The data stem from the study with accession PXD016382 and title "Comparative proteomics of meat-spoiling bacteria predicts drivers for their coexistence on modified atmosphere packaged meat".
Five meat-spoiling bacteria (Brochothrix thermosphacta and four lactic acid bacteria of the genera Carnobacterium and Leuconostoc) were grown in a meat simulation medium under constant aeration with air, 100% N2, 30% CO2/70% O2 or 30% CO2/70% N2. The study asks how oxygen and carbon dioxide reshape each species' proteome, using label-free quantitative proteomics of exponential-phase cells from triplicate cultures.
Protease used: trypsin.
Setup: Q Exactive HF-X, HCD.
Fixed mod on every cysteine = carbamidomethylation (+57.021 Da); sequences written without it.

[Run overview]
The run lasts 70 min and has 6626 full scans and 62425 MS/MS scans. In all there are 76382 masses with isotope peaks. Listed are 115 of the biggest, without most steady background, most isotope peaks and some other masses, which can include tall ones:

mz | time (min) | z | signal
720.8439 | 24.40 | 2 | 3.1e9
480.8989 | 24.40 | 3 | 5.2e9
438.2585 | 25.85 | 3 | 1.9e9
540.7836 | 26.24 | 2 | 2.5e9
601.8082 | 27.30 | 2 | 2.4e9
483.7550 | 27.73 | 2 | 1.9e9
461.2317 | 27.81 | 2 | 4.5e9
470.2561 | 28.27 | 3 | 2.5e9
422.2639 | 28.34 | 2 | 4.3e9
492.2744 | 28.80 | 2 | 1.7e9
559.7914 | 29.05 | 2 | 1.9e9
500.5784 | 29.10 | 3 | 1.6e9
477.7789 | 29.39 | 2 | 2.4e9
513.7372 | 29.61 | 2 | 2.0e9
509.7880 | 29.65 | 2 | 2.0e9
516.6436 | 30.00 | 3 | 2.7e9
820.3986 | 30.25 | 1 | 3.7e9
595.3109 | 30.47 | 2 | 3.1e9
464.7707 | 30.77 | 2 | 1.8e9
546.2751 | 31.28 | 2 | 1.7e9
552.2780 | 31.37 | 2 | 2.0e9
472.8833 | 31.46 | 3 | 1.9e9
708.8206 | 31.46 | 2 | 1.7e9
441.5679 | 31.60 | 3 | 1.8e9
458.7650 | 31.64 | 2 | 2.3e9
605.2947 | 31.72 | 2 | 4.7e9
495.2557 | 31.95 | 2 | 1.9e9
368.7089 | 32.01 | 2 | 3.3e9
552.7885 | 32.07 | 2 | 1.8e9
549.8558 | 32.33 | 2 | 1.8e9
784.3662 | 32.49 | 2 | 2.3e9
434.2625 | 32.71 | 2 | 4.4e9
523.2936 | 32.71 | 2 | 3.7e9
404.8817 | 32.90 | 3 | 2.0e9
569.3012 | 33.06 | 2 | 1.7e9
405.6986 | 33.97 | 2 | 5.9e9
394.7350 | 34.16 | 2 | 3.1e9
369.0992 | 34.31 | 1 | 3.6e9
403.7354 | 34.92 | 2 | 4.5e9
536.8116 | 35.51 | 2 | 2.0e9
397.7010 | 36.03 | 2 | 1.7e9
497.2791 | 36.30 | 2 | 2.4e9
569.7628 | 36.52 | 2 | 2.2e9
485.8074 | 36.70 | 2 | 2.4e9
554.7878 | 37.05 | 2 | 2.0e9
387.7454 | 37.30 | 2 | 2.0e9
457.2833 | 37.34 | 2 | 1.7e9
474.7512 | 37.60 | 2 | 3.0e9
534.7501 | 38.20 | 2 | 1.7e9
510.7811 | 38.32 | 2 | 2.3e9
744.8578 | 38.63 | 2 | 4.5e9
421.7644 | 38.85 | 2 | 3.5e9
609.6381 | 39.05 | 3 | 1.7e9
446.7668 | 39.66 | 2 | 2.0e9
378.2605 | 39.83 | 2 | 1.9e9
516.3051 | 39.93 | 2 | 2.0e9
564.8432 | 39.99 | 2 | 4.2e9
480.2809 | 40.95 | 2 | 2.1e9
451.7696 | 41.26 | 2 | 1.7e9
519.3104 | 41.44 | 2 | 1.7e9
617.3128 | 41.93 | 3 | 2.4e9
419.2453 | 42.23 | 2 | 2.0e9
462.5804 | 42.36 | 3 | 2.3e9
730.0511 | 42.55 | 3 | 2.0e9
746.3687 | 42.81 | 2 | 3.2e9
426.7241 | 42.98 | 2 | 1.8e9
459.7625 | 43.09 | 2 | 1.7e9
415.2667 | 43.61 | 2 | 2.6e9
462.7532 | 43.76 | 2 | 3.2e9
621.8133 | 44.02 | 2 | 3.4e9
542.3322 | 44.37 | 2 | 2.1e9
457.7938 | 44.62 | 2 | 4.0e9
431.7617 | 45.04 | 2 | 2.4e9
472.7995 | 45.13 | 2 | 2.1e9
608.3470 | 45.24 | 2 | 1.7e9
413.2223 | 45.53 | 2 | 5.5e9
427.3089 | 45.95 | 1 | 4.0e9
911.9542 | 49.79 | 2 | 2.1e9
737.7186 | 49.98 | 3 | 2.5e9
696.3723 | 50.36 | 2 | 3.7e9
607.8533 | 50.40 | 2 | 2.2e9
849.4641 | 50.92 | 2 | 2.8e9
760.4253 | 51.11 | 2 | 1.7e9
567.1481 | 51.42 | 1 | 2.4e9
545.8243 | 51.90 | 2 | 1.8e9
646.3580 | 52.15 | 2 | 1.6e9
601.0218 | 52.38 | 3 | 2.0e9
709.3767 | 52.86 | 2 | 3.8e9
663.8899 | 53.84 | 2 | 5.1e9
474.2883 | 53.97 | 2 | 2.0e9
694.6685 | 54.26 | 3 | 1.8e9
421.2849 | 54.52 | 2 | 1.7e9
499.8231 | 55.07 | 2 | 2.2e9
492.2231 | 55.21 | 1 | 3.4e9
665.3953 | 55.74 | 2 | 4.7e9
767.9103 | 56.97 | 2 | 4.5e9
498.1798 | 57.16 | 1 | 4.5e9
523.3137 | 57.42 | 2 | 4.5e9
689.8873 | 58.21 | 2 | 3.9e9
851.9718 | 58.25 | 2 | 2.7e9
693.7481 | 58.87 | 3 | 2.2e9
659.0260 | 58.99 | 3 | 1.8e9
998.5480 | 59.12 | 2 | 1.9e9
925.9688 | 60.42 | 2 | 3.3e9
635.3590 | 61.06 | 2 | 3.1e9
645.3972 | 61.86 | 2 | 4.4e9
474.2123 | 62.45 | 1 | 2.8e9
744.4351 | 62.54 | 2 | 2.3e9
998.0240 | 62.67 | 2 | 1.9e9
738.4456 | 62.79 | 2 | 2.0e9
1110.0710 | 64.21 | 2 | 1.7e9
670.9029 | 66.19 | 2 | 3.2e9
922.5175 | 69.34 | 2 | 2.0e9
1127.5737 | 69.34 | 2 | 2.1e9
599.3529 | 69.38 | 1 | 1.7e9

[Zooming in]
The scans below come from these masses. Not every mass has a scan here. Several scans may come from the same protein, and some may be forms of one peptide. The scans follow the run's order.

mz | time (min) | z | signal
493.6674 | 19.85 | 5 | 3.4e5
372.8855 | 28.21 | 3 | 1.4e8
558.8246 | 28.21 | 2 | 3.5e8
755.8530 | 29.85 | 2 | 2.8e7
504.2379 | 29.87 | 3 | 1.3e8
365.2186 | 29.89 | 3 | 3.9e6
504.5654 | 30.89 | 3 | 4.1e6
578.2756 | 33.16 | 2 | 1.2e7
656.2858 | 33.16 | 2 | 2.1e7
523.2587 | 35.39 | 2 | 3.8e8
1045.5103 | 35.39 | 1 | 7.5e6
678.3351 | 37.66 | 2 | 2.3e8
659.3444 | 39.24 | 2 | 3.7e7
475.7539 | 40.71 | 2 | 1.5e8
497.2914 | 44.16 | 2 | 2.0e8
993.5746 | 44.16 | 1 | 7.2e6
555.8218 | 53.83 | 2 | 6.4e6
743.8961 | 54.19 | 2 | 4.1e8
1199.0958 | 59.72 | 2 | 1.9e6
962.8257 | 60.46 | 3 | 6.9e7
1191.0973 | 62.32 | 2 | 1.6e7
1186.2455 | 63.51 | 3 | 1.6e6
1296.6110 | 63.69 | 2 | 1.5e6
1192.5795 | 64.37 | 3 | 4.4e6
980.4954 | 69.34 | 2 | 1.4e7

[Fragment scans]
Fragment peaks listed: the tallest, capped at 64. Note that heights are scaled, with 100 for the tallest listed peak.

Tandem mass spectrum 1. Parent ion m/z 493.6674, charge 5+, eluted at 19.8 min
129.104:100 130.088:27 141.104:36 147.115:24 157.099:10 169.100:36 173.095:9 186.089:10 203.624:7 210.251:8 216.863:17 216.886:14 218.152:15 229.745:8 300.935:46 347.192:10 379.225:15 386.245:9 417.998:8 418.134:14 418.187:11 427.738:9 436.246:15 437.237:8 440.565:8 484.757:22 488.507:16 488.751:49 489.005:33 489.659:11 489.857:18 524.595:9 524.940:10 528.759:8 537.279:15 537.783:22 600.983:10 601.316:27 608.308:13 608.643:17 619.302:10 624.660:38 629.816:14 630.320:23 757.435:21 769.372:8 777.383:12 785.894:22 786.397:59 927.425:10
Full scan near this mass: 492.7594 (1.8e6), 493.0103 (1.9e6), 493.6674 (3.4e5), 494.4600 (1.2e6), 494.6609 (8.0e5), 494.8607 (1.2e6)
Candidate: none found

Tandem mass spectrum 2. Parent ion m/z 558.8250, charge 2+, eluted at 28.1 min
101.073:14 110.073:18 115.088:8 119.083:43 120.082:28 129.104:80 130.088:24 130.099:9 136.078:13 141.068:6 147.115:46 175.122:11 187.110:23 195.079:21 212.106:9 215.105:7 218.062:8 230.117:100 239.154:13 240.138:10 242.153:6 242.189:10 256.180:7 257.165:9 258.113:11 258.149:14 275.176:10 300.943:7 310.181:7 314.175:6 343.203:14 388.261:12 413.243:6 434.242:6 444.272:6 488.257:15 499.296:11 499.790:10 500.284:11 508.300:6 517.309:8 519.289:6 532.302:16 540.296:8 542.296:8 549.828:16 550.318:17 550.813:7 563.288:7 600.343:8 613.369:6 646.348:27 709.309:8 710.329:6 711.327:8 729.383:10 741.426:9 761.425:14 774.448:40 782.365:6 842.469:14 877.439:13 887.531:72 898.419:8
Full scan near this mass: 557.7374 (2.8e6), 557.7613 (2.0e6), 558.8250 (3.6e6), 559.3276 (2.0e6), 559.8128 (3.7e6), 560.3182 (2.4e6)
Candidate: TQLKEELQK
Confidence: very strong, 99%
From: Cell division protein FtsX (ftsX, A0AAW9JT47)
What each peak is: 230.117 (b2), 129.104 (y1-H2O), 887.531 (y7), 147.115 (y1), 774.448 (y6), 646.348 (y5), 130.088 (y1-NH3), 842.469 (b7), 258.149 (y2-NH3), 101.073 (immonium Q), 343.203 (b3), 388.261 (y3), 499.296 (y4-H2O), 499.790 (y8-NH3^2+), 275.176 (y2), 242.189 (int. LK), 729.383 (b6), 257.165 (y2-H2O), 212.106 (b2-H2O), 517.309 (y4), 600.343 (b5), 444.272 (y7^2+), 508.300 (y8^2+), 242.153 (int. QL)

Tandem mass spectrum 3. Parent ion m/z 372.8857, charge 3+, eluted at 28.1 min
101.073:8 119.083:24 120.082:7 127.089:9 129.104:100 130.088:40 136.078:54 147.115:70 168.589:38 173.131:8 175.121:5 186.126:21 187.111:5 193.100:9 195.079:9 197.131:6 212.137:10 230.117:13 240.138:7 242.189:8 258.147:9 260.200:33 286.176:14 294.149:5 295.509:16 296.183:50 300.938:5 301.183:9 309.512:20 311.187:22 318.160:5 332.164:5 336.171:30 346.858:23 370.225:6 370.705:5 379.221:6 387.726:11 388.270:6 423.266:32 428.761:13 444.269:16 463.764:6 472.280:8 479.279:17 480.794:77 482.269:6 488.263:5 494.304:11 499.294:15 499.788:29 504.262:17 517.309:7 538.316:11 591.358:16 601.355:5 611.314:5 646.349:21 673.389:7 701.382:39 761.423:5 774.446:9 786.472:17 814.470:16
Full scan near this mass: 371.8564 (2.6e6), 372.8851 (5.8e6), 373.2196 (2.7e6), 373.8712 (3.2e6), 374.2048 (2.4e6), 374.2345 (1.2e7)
Same neutral mass as scan 2, in a different charge state and at about the same time. The peaks in common include scan 2's b2, y1, y4, y5, y6 and y7^2+.
Candidate: TQLKEELQK
Confidence: very strong, 98%
From: Cell division protein FtsX (ftsX, A0AAW9JT47)
What each peak is: 129.104 (y1-H2O), 147.115 (y1), 130.088 (y1-NH3), 499.788 (y8-NH3^2+), 646.349 (y5), 444.269 (y7^2+), 499.294 (y4-H2O), 230.117 (b2), 387.726 (y6^2+), 258.147 (y2-NH3), 774.446 (y6), 101.073 (immonium Q), 517.309 (y4)

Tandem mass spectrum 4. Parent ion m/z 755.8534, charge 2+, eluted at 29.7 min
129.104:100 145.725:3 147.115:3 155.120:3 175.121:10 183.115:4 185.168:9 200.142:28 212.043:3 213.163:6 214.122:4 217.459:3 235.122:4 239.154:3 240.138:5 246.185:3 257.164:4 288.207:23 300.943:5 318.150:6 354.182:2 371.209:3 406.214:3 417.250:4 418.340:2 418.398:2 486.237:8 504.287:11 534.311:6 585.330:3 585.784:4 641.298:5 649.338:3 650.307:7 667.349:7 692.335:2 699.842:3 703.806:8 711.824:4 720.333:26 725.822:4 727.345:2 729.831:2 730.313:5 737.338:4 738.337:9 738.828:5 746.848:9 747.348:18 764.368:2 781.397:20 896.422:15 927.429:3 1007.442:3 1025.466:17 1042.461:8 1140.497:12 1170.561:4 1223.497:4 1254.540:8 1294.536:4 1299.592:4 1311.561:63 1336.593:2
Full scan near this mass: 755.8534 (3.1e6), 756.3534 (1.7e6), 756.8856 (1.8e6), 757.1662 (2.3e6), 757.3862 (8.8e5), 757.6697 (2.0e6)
Candidate: AKGNDEDNYSELR
Confidence: very strong, 99%
From: Probable transcriptional regulatory protein RAK27_11645 (RAK27_11645, A0AAW9K3K2)
What each peak is: 1311.561 (y11), 200.142 (b2), 720.333 (y12^2+), 288.207 (y2), 781.397 (y6), 1025.466 (y8), 896.422 (y7), 1140.497 (y9), 504.287 (y4), 175.121 (y1), 746.848 (precursor-H2O^2+), 486.237 (b5), 1254.540 (y10), 667.349 (y5), 240.138 (b3-NH3), 730.313 (b7), 1223.497 (b11), 257.164 (b3), 183.115 (b2-NH3), 711.824 (y12-NH3^2+), 417.250 (y3), 1294.536 (y11-NH3), 649.338 (y5-H2O), 371.209 (b4), 239.154 (b3-H2O), 764.368 (y6-NH3), 354.182 (b4-NH3), 1336.593 (b12)

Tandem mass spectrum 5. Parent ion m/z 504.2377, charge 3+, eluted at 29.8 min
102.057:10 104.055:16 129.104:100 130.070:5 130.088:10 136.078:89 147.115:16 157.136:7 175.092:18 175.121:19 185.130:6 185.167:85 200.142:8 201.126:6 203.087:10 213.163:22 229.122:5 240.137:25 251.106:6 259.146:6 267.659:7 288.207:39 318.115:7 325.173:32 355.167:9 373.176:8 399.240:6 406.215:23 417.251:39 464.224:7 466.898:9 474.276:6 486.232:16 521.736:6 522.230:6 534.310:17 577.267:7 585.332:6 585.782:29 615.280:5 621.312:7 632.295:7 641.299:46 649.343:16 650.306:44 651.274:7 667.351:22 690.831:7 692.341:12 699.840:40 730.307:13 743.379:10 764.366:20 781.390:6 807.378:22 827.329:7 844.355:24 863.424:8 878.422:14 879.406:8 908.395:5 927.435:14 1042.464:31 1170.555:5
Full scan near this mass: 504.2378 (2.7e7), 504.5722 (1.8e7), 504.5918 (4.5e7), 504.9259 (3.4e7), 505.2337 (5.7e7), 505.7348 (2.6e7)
Same neutral mass as scan 4, in a different charge state and at about the same time. Shared peaks include that scan's b2, b5, b7, y1, y2, y3, y5 and y6.
Candidate: AKGNDEDNYSELR
Confidence: very strong, 98%
From: Probable transcriptional regulatory protein RAK27_11645 (RAK27_11645, A0AAW9K3K2)
What each peak is: 136.078 (immonium Y), 288.207 (y2), 417.251 (y3), 325.173 (y5-H2O^2+), 240.137 (b3-NH3), 844.355 (b8), 667.351 (y5), 764.366 (y6-NH3), 175.121 (y1), 486.232 (b5), 649.343 (y5-H2O), 730.307 (b7), 102.057 (immonium E), 200.142 (b2), 827.329 (b8-NH3), 781.390 (y6), 399.240 (y3-H2O), 615.280 (b6)
Another precursor seems to contribute: MADAM(ox)IEGR, charge 2, m/z 505.23; its peaks: 203.087 (b2), 318.115 (b3), 474.276 (y4), 621.312 (y5), 807.378 (y7)

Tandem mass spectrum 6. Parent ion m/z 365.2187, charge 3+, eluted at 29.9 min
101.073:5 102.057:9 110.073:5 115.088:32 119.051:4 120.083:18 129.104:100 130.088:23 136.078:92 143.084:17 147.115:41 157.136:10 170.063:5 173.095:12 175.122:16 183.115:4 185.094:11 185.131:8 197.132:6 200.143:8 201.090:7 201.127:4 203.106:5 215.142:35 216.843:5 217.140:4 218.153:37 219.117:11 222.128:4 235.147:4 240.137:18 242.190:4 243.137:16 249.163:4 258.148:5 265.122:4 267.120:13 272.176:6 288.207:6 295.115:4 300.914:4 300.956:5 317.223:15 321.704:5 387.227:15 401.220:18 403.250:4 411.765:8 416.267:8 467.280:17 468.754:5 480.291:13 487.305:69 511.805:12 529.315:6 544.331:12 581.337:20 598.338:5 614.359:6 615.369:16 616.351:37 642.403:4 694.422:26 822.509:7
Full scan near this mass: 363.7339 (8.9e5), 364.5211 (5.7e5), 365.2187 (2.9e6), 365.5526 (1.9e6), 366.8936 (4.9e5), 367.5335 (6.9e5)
Candidate: AAEKLTYVAK
Confidence: very strong, 99%
From: Cell division protein FtsX (ftsX, A0AAW9JT47)
What each peak is: 129.104 (y1-H2O), 136.078 (immonium Y), 147.115 (y1), 218.153 (y2), 115.088 (a2), 694.422 (y6), 130.088 (y1-NH3), 581.337 (y5), 467.280 (y8-H2O^2+), 143.084 (b2), 317.223 (y3), 480.291 (y4), 511.805 (y9^2+), 102.057 (immonium E), 411.765 (y7^2+), 200.143 (y2-H2O), 614.359 (b6), 403.250 (y7-NH3^2+), 201.127 (y2-NH3)

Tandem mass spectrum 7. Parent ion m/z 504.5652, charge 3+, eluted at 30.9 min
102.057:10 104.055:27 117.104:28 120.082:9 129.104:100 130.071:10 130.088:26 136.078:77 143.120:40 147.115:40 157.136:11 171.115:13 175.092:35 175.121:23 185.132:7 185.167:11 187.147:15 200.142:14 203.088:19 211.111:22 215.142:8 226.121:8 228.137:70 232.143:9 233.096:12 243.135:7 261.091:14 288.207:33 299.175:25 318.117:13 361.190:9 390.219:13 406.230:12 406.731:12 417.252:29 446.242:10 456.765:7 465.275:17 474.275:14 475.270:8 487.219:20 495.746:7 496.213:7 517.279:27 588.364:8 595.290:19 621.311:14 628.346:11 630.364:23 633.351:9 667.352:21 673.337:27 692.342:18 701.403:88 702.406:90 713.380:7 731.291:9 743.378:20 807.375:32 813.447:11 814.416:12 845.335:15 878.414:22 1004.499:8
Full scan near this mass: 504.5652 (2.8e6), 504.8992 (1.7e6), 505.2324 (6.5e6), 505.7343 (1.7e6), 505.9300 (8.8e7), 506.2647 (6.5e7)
Compared with scan 4, this peptide measures about 0.98 Da heavier. The peaks in common include scan 4's b2, y1, y2, y3 and y5. Moved by the same mass: scan 4's b5 to 487.219, b7 to 731.291.
Candidate: AKGN(deam)DEDNYSELR
Confidence: strong, 95%
From: Probable transcriptional regulatory protein RAK27_11645 (RAK27_11645, A0AAW9K3K2)
What each peak is: 136.078 (immonium Y), 288.207 (y2), 417.252 (y3), 175.121 (y1), 878.414 (y7-H2O), 667.352 (y5), 487.219 (b5), 845.335 (b8), 200.142 (b2), 102.057 (immonium E), 120.082 (b3-H2O^2+), 731.291 (b7)

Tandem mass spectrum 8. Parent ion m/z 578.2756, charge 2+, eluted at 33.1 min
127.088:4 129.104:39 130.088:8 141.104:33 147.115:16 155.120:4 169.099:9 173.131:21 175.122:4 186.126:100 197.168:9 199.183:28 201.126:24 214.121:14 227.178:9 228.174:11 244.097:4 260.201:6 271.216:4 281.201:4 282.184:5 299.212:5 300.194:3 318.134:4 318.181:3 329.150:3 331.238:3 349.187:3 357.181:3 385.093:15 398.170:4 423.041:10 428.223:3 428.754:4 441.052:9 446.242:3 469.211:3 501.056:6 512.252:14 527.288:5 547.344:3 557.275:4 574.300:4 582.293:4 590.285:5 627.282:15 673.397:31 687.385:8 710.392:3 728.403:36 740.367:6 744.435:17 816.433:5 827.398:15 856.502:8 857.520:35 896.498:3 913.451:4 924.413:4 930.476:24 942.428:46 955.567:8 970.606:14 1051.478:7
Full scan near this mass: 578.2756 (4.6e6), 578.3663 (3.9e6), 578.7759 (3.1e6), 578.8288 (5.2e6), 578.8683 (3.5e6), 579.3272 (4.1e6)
Candidate: NVDSIDYSSR
Confidence: very strong, 99%
From: Cell division protein FtsX (ftsX, A0AAW9JT47)
What each peak is: 186.126 (a2), 942.428 (y8), 827.398 (y7), 627.282 (y5), 512.252 (y4), 214.121 (b2), 740.367 (y6), 175.122 (y1), 398.170 (b4-H2O), 924.413 (y8-H2O), 349.187 (y3), 329.150 (b3)

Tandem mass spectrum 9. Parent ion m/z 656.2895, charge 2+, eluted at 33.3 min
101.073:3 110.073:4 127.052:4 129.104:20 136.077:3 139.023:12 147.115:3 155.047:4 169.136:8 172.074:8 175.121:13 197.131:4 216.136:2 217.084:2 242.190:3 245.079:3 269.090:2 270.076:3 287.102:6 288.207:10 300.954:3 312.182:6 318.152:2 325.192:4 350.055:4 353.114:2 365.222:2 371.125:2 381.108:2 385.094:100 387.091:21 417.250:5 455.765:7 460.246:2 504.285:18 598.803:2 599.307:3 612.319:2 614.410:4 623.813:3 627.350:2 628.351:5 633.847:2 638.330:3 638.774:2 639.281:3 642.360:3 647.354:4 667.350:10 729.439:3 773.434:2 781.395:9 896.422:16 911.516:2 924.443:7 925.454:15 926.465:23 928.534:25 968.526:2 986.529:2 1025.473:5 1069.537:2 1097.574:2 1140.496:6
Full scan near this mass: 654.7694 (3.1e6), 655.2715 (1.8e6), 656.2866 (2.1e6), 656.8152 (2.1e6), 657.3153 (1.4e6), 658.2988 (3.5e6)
Relative to scan 5, this peptide measures about 199.13 Da lighter. The peaks in common include that scan's y1, y2, y3, y5 and y6. Shifted by that mass: scan 5's b5 to 287.102 (b3 here).
Candidate: GNDEDNYSELR
Confidence: strong, 90%
From: Probable transcriptional regulatory protein RAK27_11645 (RAK27_11645, A0AAW9K3K2)
What each peak is: 504.285 (y4), 896.422 (y7), 175.121 (y1), 288.207 (y2), 667.350 (y5), 781.395 (y6), 172.074 (b2), 1140.496 (y9), 287.102 (b3), 1025.473 (y8), 417.250 (y3), 155.047 (b2-NH3), 270.076 (b3-NH3), 136.077 (immonium Y), 269.090 (b3-H2O)

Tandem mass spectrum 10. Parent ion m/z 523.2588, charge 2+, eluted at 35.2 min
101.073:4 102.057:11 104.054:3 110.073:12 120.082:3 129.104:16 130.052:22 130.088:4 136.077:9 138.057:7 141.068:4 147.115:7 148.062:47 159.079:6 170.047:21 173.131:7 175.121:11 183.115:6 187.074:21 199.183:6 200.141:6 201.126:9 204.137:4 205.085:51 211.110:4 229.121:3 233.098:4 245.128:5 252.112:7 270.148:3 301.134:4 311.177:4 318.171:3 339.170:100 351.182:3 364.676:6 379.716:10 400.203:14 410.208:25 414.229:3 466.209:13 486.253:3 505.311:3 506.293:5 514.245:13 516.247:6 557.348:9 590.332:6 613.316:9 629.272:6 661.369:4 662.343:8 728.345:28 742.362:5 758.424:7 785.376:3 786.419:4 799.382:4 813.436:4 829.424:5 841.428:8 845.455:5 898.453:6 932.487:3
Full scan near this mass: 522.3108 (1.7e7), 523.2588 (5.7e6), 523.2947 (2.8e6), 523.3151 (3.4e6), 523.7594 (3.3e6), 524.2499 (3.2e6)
Candidate: VYHNVDLGE
Confidence: very strong, 99%
From: Probable transcriptional regulatory protein RAK27_11645 (RAK27_11645, A0AAW9K3K2)
What each peak is: 205.085 (y2), 148.062 (y1), 728.345 (b6), 130.052 (y1-H2O), 187.074 (y2-H2O), 400.203 (b3), 466.209 (int. HNVD), 514.245 (b4), 110.073 (immonium H), 102.057 (immonium E), 136.077 (immonium Y), 613.316 (b5), 841.428 (b7), 364.676 (b6^2+), 898.453 (b8), 813.436 (a7), 351.182 (int. HNV), 318.171 (y3), 486.253 (a4)

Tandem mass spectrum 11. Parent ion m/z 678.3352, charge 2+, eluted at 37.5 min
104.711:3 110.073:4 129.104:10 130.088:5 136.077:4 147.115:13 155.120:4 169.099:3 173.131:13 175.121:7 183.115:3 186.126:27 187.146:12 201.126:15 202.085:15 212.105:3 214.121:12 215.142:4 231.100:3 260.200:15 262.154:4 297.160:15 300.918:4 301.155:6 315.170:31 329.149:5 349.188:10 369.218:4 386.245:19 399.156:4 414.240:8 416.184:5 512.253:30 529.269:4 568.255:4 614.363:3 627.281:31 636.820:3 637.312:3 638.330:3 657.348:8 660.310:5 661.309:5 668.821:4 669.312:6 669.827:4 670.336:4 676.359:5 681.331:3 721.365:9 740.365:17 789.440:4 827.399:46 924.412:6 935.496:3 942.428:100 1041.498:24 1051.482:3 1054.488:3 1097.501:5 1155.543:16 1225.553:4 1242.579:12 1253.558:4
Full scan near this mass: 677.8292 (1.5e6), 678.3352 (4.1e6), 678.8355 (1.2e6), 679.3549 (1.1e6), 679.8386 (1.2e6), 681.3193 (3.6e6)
Compared with scan 8, the neutral mass is about 200.12 Da heavier. The peaks in common include that scan's y1, y3, y4, y5, y6, y7 and y8. Shifted by that mass: scan 8's b2 to 414.240 (b4 here), b3 to 529.269 (b5 here).
Candidate: LSNVDSIDYSSR
Confidence: very strong, 99%
From: Cell division protein FtsX (ftsX, A0AAW9JT47)
What each peak is: 942.428 (y8), 827.399 (y7), 627.281 (y5), 315.170 (b3), 512.253 (y4), 186.126 (int. NV-CO), 1041.498 (y9), 386.245 (a4), 740.365 (y6), 1155.543 (y10), 202.085 (int. SN), 297.160 (b3-H2O), 201.126 (b2), 173.131 (a2), 1242.579 (y11), 214.121 (int. NV), 349.188 (y3), 414.240 (b4), 175.121 (y1), 301.155 (int. SNV), 924.412 (y8-H2O), 329.149 (int. NVD), 416.184 (int. SNVD), 529.269 (b5), 262.154 (y2), 669.827 (precursor-NH3^2+), 1225.553 (y11-NH3), 136.077 (immonium Y), 183.115 (b2-H2O)

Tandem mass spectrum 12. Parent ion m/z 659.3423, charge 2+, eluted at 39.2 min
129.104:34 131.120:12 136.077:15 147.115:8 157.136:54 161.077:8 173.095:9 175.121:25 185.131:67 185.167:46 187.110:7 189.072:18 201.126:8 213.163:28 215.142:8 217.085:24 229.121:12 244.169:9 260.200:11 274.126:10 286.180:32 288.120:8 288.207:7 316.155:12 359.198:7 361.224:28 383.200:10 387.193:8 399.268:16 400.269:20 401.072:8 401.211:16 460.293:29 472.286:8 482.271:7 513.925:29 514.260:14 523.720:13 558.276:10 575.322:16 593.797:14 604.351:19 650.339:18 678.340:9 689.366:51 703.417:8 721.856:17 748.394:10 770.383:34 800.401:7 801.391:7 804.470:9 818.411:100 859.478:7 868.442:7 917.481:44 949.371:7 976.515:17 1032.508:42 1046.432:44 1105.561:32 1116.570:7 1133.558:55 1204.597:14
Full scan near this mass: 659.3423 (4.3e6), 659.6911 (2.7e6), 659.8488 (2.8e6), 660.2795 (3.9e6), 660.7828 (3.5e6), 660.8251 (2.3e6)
Candidate: LATDVENDVSVR
Confidence: very strong, 99%
From: Cell division protein FtsX (ftsX, A0AAW9JT47)
What each peak is: 818.411 (y7), 185.131 (b2), 1133.558 (y10), 157.136 (a2), 689.366 (y6), 917.481 (y8), 1032.508 (y9), 286.180 (b3), 460.293 (y4), 361.224 (y3), 175.121 (y1), 217.085 (int. TD), 650.339 (precursor-H2O^2+), 575.322 (y5), 401.211 (b4), 1204.597 (y11), 593.797 (y11-H2O^2+), 316.155 (int. TDV), 229.121 (int. VE), 383.200 (b4-H2O), 558.276 (y10-H2O^2+), 173.095 (int. AT), 387.193 (int. ATDV), 201.126 (int. VE-CO), 187.110 (int. VS), 801.391 (y7-NH3), 800.401 (y7-H2O), 482.271 (b5-H2O)
Another precursor seems to contribute: LVEGDTVTGTVAR, charge 2, m/z 659.36; its peaks: 213.163 (b2), 514.260 (b5), 604.351 (y6), 703.417 (y7), 804.470 (y8), 976.515 (y10), 1105.561 (y11)

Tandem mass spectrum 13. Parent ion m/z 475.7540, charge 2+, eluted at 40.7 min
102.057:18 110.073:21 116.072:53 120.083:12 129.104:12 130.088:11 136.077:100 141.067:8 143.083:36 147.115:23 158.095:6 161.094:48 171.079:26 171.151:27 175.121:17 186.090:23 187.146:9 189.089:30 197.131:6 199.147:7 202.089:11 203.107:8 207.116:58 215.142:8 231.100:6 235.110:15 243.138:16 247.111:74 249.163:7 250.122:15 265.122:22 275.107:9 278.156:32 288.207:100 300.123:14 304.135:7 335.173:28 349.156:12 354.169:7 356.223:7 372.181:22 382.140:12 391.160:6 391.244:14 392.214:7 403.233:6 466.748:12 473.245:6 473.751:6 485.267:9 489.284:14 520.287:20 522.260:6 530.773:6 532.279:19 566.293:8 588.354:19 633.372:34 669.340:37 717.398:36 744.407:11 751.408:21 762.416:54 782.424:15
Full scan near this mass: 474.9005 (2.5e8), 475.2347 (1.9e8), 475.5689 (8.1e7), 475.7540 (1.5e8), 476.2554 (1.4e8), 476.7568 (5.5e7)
Candidate: STEIEIMK
Confidence: very strong, 99%
From: Cell division protein FtsX (ftsX, A0AAW9JT47)
What each peak is: 762.416 (y6), 161.094 (a2), 633.372 (y5), 278.156 (y2), 189.089 (b2), 171.079 (b2-H2O), 147.115 (y1), 372.181 (int. EIE), 520.287 (y4), 102.057 (immonium E), 391.244 (y3), 300.123 (b3-H2O), 466.748 (precursor-H2O^2+), 129.104 (y1-H2O), 744.407 (y6-H2O), 130.088 (y1-NH3), 485.267 (int. EIEI), 354.169 (int. EIE-H2O), 356.223 (int. IEI)
Another precursor seems to contribute: EYANYLHEDLR, charge 3, m/z 474.90; its peaks: 175.121 (y1), 288.207 (y2), 403.233 (y3), 532.279 (y4), 669.340 (y5), 782.424 (y6)

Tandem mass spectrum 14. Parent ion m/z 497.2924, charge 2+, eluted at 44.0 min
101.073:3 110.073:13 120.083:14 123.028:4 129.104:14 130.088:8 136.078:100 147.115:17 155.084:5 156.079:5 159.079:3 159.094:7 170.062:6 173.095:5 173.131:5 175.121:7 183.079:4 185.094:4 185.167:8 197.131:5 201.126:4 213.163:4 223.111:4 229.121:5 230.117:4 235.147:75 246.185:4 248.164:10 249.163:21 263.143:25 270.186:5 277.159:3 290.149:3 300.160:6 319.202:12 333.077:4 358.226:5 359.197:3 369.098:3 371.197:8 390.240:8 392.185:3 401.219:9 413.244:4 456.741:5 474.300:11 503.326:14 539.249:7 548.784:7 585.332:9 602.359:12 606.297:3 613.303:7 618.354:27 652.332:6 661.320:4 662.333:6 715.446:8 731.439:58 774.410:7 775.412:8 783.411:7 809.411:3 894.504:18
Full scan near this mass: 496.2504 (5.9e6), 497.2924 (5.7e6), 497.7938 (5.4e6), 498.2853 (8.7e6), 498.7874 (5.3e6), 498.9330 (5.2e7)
Candidate: VYIDLAATK
Confidence: very strong, 99%
From: Cell division protein FtsX (ftsX, A0AAW9JT47)
What each peak is: 136.078 (immonium Y), 235.147 (a2), 731.439 (y7), 618.354 (y6), 263.143 (b2), 249.163 (int. YI-CO), 894.504 (y8), 147.115 (y1), 129.104 (y1-H2O), 503.326 (y5), 319.202 (y3), 248.164 (y2), 390.240 (y4), 130.088 (y1-NH3), 371.197 (int. DLAA), 300.160 (int. DLA), 229.121 (int. ID), 173.095 (int. AT), 155.084 (int. AT-H2O), 201.126 (int. ID-CO), 413.244 (int. IDLA), 392.185 (int. YID), 277.159 (int. YI)
Another precursor seems to contribute: LVGLPDPER, charge 2, m/z 498.29; its peaks: 175.121 (y1), 213.163 (b2), 270.186 (b3), 401.219 (y3), 613.303 (y5), 783.411 (y7)

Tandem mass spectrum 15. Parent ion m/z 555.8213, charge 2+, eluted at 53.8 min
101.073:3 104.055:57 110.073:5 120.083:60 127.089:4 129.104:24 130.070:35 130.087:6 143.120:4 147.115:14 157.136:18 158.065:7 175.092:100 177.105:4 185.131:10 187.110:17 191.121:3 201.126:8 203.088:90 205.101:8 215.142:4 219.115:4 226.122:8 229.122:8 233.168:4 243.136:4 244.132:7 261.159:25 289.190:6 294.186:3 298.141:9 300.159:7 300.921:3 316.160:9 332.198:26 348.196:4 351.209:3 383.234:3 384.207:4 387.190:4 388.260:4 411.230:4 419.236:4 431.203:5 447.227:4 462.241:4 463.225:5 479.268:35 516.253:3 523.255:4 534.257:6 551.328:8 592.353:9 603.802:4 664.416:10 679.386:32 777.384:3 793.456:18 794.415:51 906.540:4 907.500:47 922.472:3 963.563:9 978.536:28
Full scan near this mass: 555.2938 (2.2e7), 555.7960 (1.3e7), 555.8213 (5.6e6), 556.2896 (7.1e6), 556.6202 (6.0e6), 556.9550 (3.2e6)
Candidate: FGIEIYVAAK
Confidence: very strong, 99%
From: Probable transcriptional regulatory protein RAK27_11645 (RAK27_11645, A0AAW9K3K2)
What each peak is: 120.083 (immonium F), 129.104 (y1-H2O), 793.456 (y7), 147.115 (y1), 664.416 (y6), 963.563 (y9), 201.126 (y2-NH3), 205.101 (b2), 551.328 (y5), 130.087 (y1-NH3), 289.190 (y3), 447.227 (b4), 177.105 (a2), 906.540 (y8), 388.260 (y4), 419.236 (a4)
Another precursor seems to contribute: MALDSIFANK, charge 2, m/z 555.30; its peaks: 203.088 (b2), 261.159 (y2), 332.198 (y3), 431.203 (b4), 479.268 (y4), 592.353 (y5), 679.386 (y6), 794.415 (y7), 907.500 (y8), 978.536 (y9)

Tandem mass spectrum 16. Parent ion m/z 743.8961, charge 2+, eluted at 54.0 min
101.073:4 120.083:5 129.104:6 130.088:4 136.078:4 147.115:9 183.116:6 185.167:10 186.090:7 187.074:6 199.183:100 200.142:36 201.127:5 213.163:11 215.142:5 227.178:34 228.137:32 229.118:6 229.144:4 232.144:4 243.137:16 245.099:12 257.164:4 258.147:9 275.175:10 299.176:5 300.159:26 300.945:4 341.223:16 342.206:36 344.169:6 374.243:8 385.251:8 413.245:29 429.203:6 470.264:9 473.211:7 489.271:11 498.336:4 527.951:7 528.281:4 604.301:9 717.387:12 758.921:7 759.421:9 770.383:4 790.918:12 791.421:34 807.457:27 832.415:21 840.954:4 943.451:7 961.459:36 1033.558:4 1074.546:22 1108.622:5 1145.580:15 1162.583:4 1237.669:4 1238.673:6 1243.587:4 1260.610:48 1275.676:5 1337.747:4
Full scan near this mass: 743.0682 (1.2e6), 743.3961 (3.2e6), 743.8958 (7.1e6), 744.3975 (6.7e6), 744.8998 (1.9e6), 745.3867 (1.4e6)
Candidate: LIDALEDLDDVQK
Confidence: very strong, 99%
From: Probable transcriptional regulatory protein RAK27_11645 (RAK27_11645, A0AAW9K3K2)
What each peak is: 199.183 (a2), 1260.610 (y11), 961.459 (y8), 200.142 (int. VQ-CO), 342.206 (b3), 227.178 (b2), 228.137 (int. VQ), 413.245 (b4), 300.159 (int. IDA), 1074.546 (y9), 832.415 (y7), 243.137 (int. LE), 1145.580 (y10), 717.387 (y6), 489.271 (y4), 275.175 (y2), 604.301 (y5), 147.115 (y1), 258.147 (y2-NH3), 385.251 (a4), 374.243 (y3), 943.451 (y8-H2O), 129.104 (y1-H2O), 187.074 (int. DA), 429.203 (int. DALE), 215.142 (int. LE-CO), 257.164 (y2-H2O), 1243.587 (y11-NH3), 130.088 (y1-NH3), 101.073 (immonium Q)

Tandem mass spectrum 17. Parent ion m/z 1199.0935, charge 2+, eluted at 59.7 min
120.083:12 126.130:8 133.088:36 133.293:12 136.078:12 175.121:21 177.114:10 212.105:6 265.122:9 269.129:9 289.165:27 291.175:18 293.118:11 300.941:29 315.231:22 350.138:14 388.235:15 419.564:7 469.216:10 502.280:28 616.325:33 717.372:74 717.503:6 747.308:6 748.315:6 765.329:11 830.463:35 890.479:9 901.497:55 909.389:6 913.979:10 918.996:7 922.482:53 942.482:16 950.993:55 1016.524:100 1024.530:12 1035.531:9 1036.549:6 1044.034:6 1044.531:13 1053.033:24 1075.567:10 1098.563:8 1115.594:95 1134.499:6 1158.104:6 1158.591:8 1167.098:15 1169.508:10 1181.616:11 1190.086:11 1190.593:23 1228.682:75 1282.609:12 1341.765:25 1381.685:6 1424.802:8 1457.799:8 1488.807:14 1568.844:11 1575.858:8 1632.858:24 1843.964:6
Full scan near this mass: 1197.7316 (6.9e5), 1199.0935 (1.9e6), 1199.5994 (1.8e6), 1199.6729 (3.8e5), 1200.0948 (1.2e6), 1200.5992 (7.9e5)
Candidate: YEGFGPNGSM(ox)IIVDALTNNVNR
Confidence: very strong, 99%
From: Probable transcriptional regulatory protein RAK27_11645 (RAK27_11645, A0AAW9K3K2)
What each peak is: 1016.524 (y9), 1115.594 (y10), 1228.682 (y11), 717.372 (y6), 901.497 (y8), 950.993 (y18^2+), 922.482 (y17^2+), 830.463 (y7), 616.325 (y5), 502.280 (y4), 289.165 (y2), 1341.765 (y12), 1632.858 (y15), 1053.033 (y20^2+), 1190.593 (precursor-H2O^2+ isotope), 175.121 (y1), 942.482 (y18-NH3^2+), 388.235 (y3), 1167.098 (precursor-CH4SO^2+), 350.138 (b3), 1488.807 (y13), 1044.531 (y20-NH3^2+), 1024.530 (y19^2+), 120.083 (immonium F), 136.078 (immonium Y), 293.118 (b2), 1190.086 (precursor-H2O^2+), 765.329 (b7), 1169.508 (b11), 265.122 (a2), 890.479 (y17-CH4SO^2+), 269.129 (int. GPN), 1098.563 (y10-NH3), 1424.802 (y13-CH4SO), 918.996 (y18-CH4SO^2+), 212.105 (int. PN), 1843.964 (y17), 1044.034 (y20-H2O^2+), 909.389 (b9)

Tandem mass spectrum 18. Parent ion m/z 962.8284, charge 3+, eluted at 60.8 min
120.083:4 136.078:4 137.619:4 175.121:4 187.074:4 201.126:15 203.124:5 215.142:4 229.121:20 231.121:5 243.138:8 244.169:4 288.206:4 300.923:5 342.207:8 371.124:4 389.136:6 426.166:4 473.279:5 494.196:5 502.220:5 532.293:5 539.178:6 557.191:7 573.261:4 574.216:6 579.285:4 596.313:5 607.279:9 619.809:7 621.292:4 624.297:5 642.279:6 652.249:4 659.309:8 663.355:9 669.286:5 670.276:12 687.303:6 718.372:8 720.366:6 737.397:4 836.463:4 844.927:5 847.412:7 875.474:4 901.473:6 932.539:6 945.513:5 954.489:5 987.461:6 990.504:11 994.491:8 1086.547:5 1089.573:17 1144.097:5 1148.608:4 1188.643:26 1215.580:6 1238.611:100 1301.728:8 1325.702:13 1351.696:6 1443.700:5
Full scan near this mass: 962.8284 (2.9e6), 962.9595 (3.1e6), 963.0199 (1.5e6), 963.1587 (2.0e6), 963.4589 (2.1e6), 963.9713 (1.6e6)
Candidate: DILEEDGQAIIYAEPADFHAVQEALK selected as M+1
Confidence: weak, 60%
Could also be: anything else (weak, 40%)
From: Probable transcriptional regulatory protein RAK27_11645 (RAK27_11645, A0AAW9K3K2), if the peptide is right
What each peak is: 229.121 (b2), 201.126 (a2), 1325.702 (y12), 663.355 (y12^2+), 342.207 (b3), 901.473 (y16^2+), 844.927 (y15^2+), 120.083 (immonium F), 136.078 (immonium Y)

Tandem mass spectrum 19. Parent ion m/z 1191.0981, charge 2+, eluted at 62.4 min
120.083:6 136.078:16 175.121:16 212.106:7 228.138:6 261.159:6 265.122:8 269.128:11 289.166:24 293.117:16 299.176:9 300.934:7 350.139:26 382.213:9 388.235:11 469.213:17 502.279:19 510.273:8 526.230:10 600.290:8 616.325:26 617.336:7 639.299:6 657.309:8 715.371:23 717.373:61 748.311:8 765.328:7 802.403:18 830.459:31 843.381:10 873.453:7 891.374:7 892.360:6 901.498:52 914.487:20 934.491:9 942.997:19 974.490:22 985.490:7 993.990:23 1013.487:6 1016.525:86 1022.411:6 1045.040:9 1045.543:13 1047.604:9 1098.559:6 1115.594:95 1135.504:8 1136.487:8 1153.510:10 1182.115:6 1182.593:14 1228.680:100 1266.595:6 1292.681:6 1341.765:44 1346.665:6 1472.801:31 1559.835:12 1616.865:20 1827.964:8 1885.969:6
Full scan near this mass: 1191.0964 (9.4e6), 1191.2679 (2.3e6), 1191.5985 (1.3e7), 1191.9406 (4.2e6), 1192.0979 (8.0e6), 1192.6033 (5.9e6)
Relative to scan 17, this peptide measures about 15.99 Da lighter. The peaks in common include scan 17's y5, y6, y7, y8, y9, y10, y11 and y12. Moved by the same mass, divided by the ion's charge: scan 17's b11 to 1153.510, y13 to 1472.801, y15 to 1616.865, y17 to 1827.964, y17^2+ to 914.487.
Candidate: YEGFGPNGSMIIVDALTNNVNR
Confidence: very strong, 99%
From: Probable transcriptional regulatory protein RAK27_11645 (RAK27_11645, A0AAW9K3K2)
What each peak is: 1228.680 (y11), 1115.594 (y10), 1016.525 (y9), 717.373 (y6), 901.498 (y8), 1341.765 (y12), 830.459 (y7), 1472.801 (y13), 616.325 (y5), 350.139 (b3), 289.166 (y2), 914.487 (y17^2+), 1616.865 (y15), 502.279 (y4), 942.997 (y18^2+), 175.121 (y1), 293.117 (b2), 136.078 (immonium Y), 1182.593 (precursor-NH3^2+), 1045.543 (y20^2+ isotope), 1559.835 (y14), 388.235 (y3), 269.128 (int. GPN), 1153.510 (b11), 934.491 (y18-NH3^2+), 1045.040 (y20^2+), 600.290 (int. PNGSMI), 265.122 (a2), 1827.964 (y17), 1135.504 (b11-H2O), 1136.487 (b11-NH3), 212.106 (int. PN), 765.328 (b7), 891.374 (b9-H2O), 1098.559 (y10-NH3), 892.360 (b9-NH3), 1022.411 (b10-H2O), 1266.595 (b12), 120.083 (immonium F)

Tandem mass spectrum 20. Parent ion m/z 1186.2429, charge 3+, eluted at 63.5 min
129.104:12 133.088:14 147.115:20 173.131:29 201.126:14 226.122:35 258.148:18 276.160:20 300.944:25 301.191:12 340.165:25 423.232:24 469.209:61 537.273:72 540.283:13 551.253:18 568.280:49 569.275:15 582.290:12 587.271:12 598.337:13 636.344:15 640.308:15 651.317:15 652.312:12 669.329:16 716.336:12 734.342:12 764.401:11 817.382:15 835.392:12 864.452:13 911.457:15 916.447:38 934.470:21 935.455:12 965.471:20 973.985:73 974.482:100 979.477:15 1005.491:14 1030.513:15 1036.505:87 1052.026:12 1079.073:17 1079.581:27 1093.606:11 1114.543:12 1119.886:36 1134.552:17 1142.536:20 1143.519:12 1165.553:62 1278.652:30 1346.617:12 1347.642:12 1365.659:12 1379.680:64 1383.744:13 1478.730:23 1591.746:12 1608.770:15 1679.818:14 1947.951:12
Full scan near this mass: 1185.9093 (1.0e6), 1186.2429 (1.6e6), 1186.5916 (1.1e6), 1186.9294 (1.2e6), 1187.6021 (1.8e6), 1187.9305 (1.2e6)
Candidate: ASGIEEFTVAETEMLPQNEVTLEGDDLVNFEK selected as M+2
Confidence: weak, 60%
Could also be: ASGIEEFTVAETEMLPQN(deam)EVTLEGDDLVNFEK selected as M+1 (very weak, 30%); ASGIEEFTVAETEMLPQ(deam)NEVTLEGDDLVNFEK selected as M+1 (very weak, 5%)
From: Probable transcriptional regulatory protein RAK27_11645 (RAK27_11645, A0AAW9K3K2)
What each peak is, taking the likeliest candidate: 974.482 (y17^2+ isotope), 1036.505 (y9), 973.985 (y17^2+), 537.273 (y4), 1379.680 (y12), 1165.553 (y10), 469.209 (int. PQNE), 568.280 (int. PQNEV), 916.447 (b9-H2O), 226.122 (int. PQ), 1278.652 (y11), 173.131 (int. TV-CO), 340.165 (int. PQN), 423.232 (y3), 1478.730 (y13), 934.470 (b9), 276.160 (y2), 147.115 (y1), 965.471 (y17-NH3^2+), 258.148 (y2-H2O), 1134.552 (b11), 669.329 (int. PQNEVT), 979.477 (y8), 1030.513 (y18^2+), 1608.770 (b15), 636.344 (y5), 817.382 (b8-H2O), 1005.491 (b10), 201.126 (int. TV), 864.452 (y7), 716.336 (b7-H2O), 1346.617 (b13-H2O), 734.342 (b7), 587.271 (b6), 835.392 (b8), 129.104 (y1-H2O), 1947.951 (b18)

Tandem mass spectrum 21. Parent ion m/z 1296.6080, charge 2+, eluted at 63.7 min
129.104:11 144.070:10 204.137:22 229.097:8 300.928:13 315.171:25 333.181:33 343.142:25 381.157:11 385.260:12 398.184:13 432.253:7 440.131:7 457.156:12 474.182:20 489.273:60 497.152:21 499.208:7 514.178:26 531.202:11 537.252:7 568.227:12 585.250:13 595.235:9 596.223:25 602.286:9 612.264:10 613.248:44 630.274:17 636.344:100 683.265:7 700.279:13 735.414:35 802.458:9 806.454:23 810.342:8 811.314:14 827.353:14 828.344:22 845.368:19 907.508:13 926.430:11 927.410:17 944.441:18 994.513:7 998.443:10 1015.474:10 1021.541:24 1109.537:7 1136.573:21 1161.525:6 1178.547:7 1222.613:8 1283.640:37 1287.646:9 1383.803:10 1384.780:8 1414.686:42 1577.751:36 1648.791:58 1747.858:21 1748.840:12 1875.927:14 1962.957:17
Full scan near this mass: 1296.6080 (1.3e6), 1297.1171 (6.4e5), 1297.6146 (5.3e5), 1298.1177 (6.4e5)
Candidate: NGGNMGVSGAVAYMFDNTAVFGVEGK
Confidence: strong, 90%
From: Probable transcriptional regulatory protein RAK27_11645 (RAK27_11645, A0AAW9K3K2)
What each peak is: 636.344 (y6), 489.273 (y5), 1648.791 (y15), 613.248 (b7-NH3), 1414.686 (y13), 1283.640 (y12), 1577.751 (y14), 735.414 (y7), 333.181 (y3), 514.178 (b6-NH3), 343.142 (b4), 315.171 (y3-H2O), 1021.541 (y10), 806.454 (y8), 828.344 (b10-NH3), 204.137 (y2), 1136.573 (y11), 1747.858 (y16), 474.182 (b5), 845.368 (b10), 944.441 (b11), 630.274 (b7), 927.410 (b11-NH3), 1962.957 (y19), 827.353 (b10-H2O), 1875.927 (y18), 907.508 (y9), 700.279 (b8-NH3), 457.156 (b5-NH3), 531.202 (b6), 129.104 (y1-H2O), 926.430 (b11-H2O), 1015.474 (b12), 612.264 (b7-H2O), 998.443 (b12-NH3), 229.097 (b3), 432.253 (y4), 1178.547 (b13), 1161.525 (b13-NH3)

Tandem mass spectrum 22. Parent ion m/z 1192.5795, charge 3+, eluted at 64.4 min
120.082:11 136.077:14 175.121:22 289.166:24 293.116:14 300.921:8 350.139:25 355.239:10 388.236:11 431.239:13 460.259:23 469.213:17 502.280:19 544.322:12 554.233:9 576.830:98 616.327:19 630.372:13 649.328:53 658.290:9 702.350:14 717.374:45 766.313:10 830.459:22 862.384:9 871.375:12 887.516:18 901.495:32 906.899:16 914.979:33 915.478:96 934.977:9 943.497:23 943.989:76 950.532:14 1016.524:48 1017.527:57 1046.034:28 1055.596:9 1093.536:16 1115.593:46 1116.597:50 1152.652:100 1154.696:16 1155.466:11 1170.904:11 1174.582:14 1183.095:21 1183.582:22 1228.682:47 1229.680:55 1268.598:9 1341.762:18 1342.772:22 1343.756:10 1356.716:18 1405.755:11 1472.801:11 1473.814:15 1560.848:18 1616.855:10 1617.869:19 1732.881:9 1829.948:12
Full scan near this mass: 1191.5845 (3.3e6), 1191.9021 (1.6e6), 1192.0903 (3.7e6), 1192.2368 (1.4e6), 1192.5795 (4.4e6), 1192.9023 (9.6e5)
Compared with scan 19, this peptide measures about 1194.54 Da heavier. The peaks in common include scan 19's y7, y8, y9, y10, y11, y12, y13 and y15.
Candidate: GSGDETYSELRYEGFGPNGSMIIVDALTNNVNR
Confidence: strong, 90%
From: a variant or close relative of Probable transcriptional regulatory protein RAK27_11645 (RAK27_11645, A0AAW9K3K2)
What each peak is: 1017.527 (y9 isotope), 1229.680 (y11 isotope), 1116.597 (y10 isotope), 1016.524 (y9), 1228.682 (y11), 1115.593 (y10), 717.374 (y6), 901.495 (y8), 350.139 (int. YEG), 289.166 (y2), 1342.772 (y12 isotope), 175.121 (y1), 830.459 (y7), 616.327 (y5), 502.280 (y4), 1617.869 (y15 isotope), 1341.762 (y12), 1473.814 (y13 isotope), 136.077 (immonium Y), 1472.801 (y13), 120.082 (immonium F), 388.236 (y3), 1616.855 (y15)

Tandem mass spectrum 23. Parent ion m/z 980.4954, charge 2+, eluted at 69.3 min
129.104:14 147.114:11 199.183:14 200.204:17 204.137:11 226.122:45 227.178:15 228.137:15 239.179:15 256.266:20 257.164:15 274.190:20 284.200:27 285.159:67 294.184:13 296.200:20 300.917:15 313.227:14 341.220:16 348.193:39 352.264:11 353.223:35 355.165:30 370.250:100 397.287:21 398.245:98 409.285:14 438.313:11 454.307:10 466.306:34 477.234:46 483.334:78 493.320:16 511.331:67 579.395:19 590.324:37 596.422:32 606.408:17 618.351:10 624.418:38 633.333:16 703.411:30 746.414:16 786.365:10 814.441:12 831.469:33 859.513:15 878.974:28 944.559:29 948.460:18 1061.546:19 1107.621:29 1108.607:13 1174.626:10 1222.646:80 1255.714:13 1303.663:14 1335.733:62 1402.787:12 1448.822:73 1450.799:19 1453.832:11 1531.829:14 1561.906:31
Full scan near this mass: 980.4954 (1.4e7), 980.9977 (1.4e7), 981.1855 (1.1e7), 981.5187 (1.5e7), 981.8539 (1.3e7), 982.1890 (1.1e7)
Candidate: DADELLEILMEADLDVR
Confidence: strong, 90%
From: Probable transcriptional regulatory protein RAK27_11645 (RAK27_11645, A0AAW9K3K2)
What each peak is: 274.190 (y2), 1061.546 (y9), 948.460 (y8), 257.164 (y2-NH3), 1303.663 (y11), 1174.626 (y10), 786.365 (b7)

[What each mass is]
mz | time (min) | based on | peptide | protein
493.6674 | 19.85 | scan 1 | not assigned | -
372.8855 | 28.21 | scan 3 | TQLKEELQK | ftsX
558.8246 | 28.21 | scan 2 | TQLKEELQK | ftsX
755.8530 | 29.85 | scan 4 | AKGNDEDNYSELR | Probable transcriptional regulatory protein RAK27_11645 (A0AAW9K3K2)
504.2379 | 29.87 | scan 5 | AKGNDEDNYSELR | Probable transcriptional regulatory protein RAK27_11645 (A0AAW9K3K2)
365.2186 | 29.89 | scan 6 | AAEKLTYVAK | ftsX
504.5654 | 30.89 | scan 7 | AKGN(deam)DEDNYSELR | Probable transcriptional regulatory protein RAK27_11645 (A0AAW9K3K2)
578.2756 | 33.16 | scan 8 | NVDSIDYSSR | ftsX
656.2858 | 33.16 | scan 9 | GNDEDNYSELR | Probable transcriptional regulatory protein RAK27_11645 (A0AAW9K3K2)
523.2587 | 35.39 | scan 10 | VYHNVDLGE | Probable transcriptional regulatory protein RAK27_11645 (A0AAW9K3K2)
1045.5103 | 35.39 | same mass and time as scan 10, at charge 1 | VYHNVDLGE | Probable transcriptional regulatory protein RAK27_11645 (A0AAW9K3K2)
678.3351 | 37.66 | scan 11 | LSNVDSIDYSSR | ftsX
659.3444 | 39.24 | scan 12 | LATDVENDVSVR | ftsX
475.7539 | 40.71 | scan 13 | STEIEIMK | ftsX
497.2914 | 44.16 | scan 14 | VYIDLAATK | ftsX
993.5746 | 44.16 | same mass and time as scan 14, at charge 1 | VYIDLAATK | ftsX
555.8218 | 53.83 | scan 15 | FGIEIYVAAK | Probable transcriptional regulatory protein RAK27_11645 (A0AAW9K3K2)
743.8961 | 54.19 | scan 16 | LIDALEDLDDVQK | Probable transcriptional regulatory protein RAK27_11645 (A0AAW9K3K2)
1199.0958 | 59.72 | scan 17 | YEGFGPNGSM(ox)IIVDALTNNVNR | Probable transcriptional regulatory protein RAK27_11645 (A0AAW9K3K2)
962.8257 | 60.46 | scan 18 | DILEEDGQAIIYAEPADFHAVQEALK selected as M+1 (uncertain) | Probable transcriptional regulatory protein RAK27_11645 (A0AAW9K3K2), if the peptide is right
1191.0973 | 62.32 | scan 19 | YEGFGPNGSMIIVDALTNNVNR | Probable transcriptional regulatory protein RAK27_11645 (A0AAW9K3K2)
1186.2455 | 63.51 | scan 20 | ASGIEEFTVAETEMLPQNEVTLEGDDLVNFEK selected as M+2 (uncertain) | Probable transcriptional regulatory protein RAK27_11645 (A0AAW9K3K2)
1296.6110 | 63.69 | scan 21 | NGGNMGVSGAVAYMFDNTAVFGVEGK | Probable transcriptional regulatory protein RAK27_11645 (A0AAW9K3K2)
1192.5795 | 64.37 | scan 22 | GSGDETYSELRYEGFGPNGSMIIVDALTNNVNR | a variant or close relative of Probable transcriptional regulatory protein RAK27_11645 (A0AAW9K3K2)
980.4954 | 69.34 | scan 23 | DADELLEILMEADLDVR | Probable transcriptional regulatory protein RAK27_11645 (A0AAW9K3K2)

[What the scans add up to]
- Scans 2, 3, 6, 8, 11, 12, 13 and 14: 7 peptides of Cell division protein FtsX (ftsX, A0AAW9JT47). These scans cover residues 51-71, 75-95, 140-149 and 198-205 of its 295 residues.
- Scans 4, 5, 7, 9, 10, 15, 16, 17, 19, 20, 21, 22 and 23: 10 peptides of Probable transcriptional regulatory protein RAK27_11645 (RAK27_11645, A0AAW9K3K2) or of its close relatives. Scan 18 may belong here too.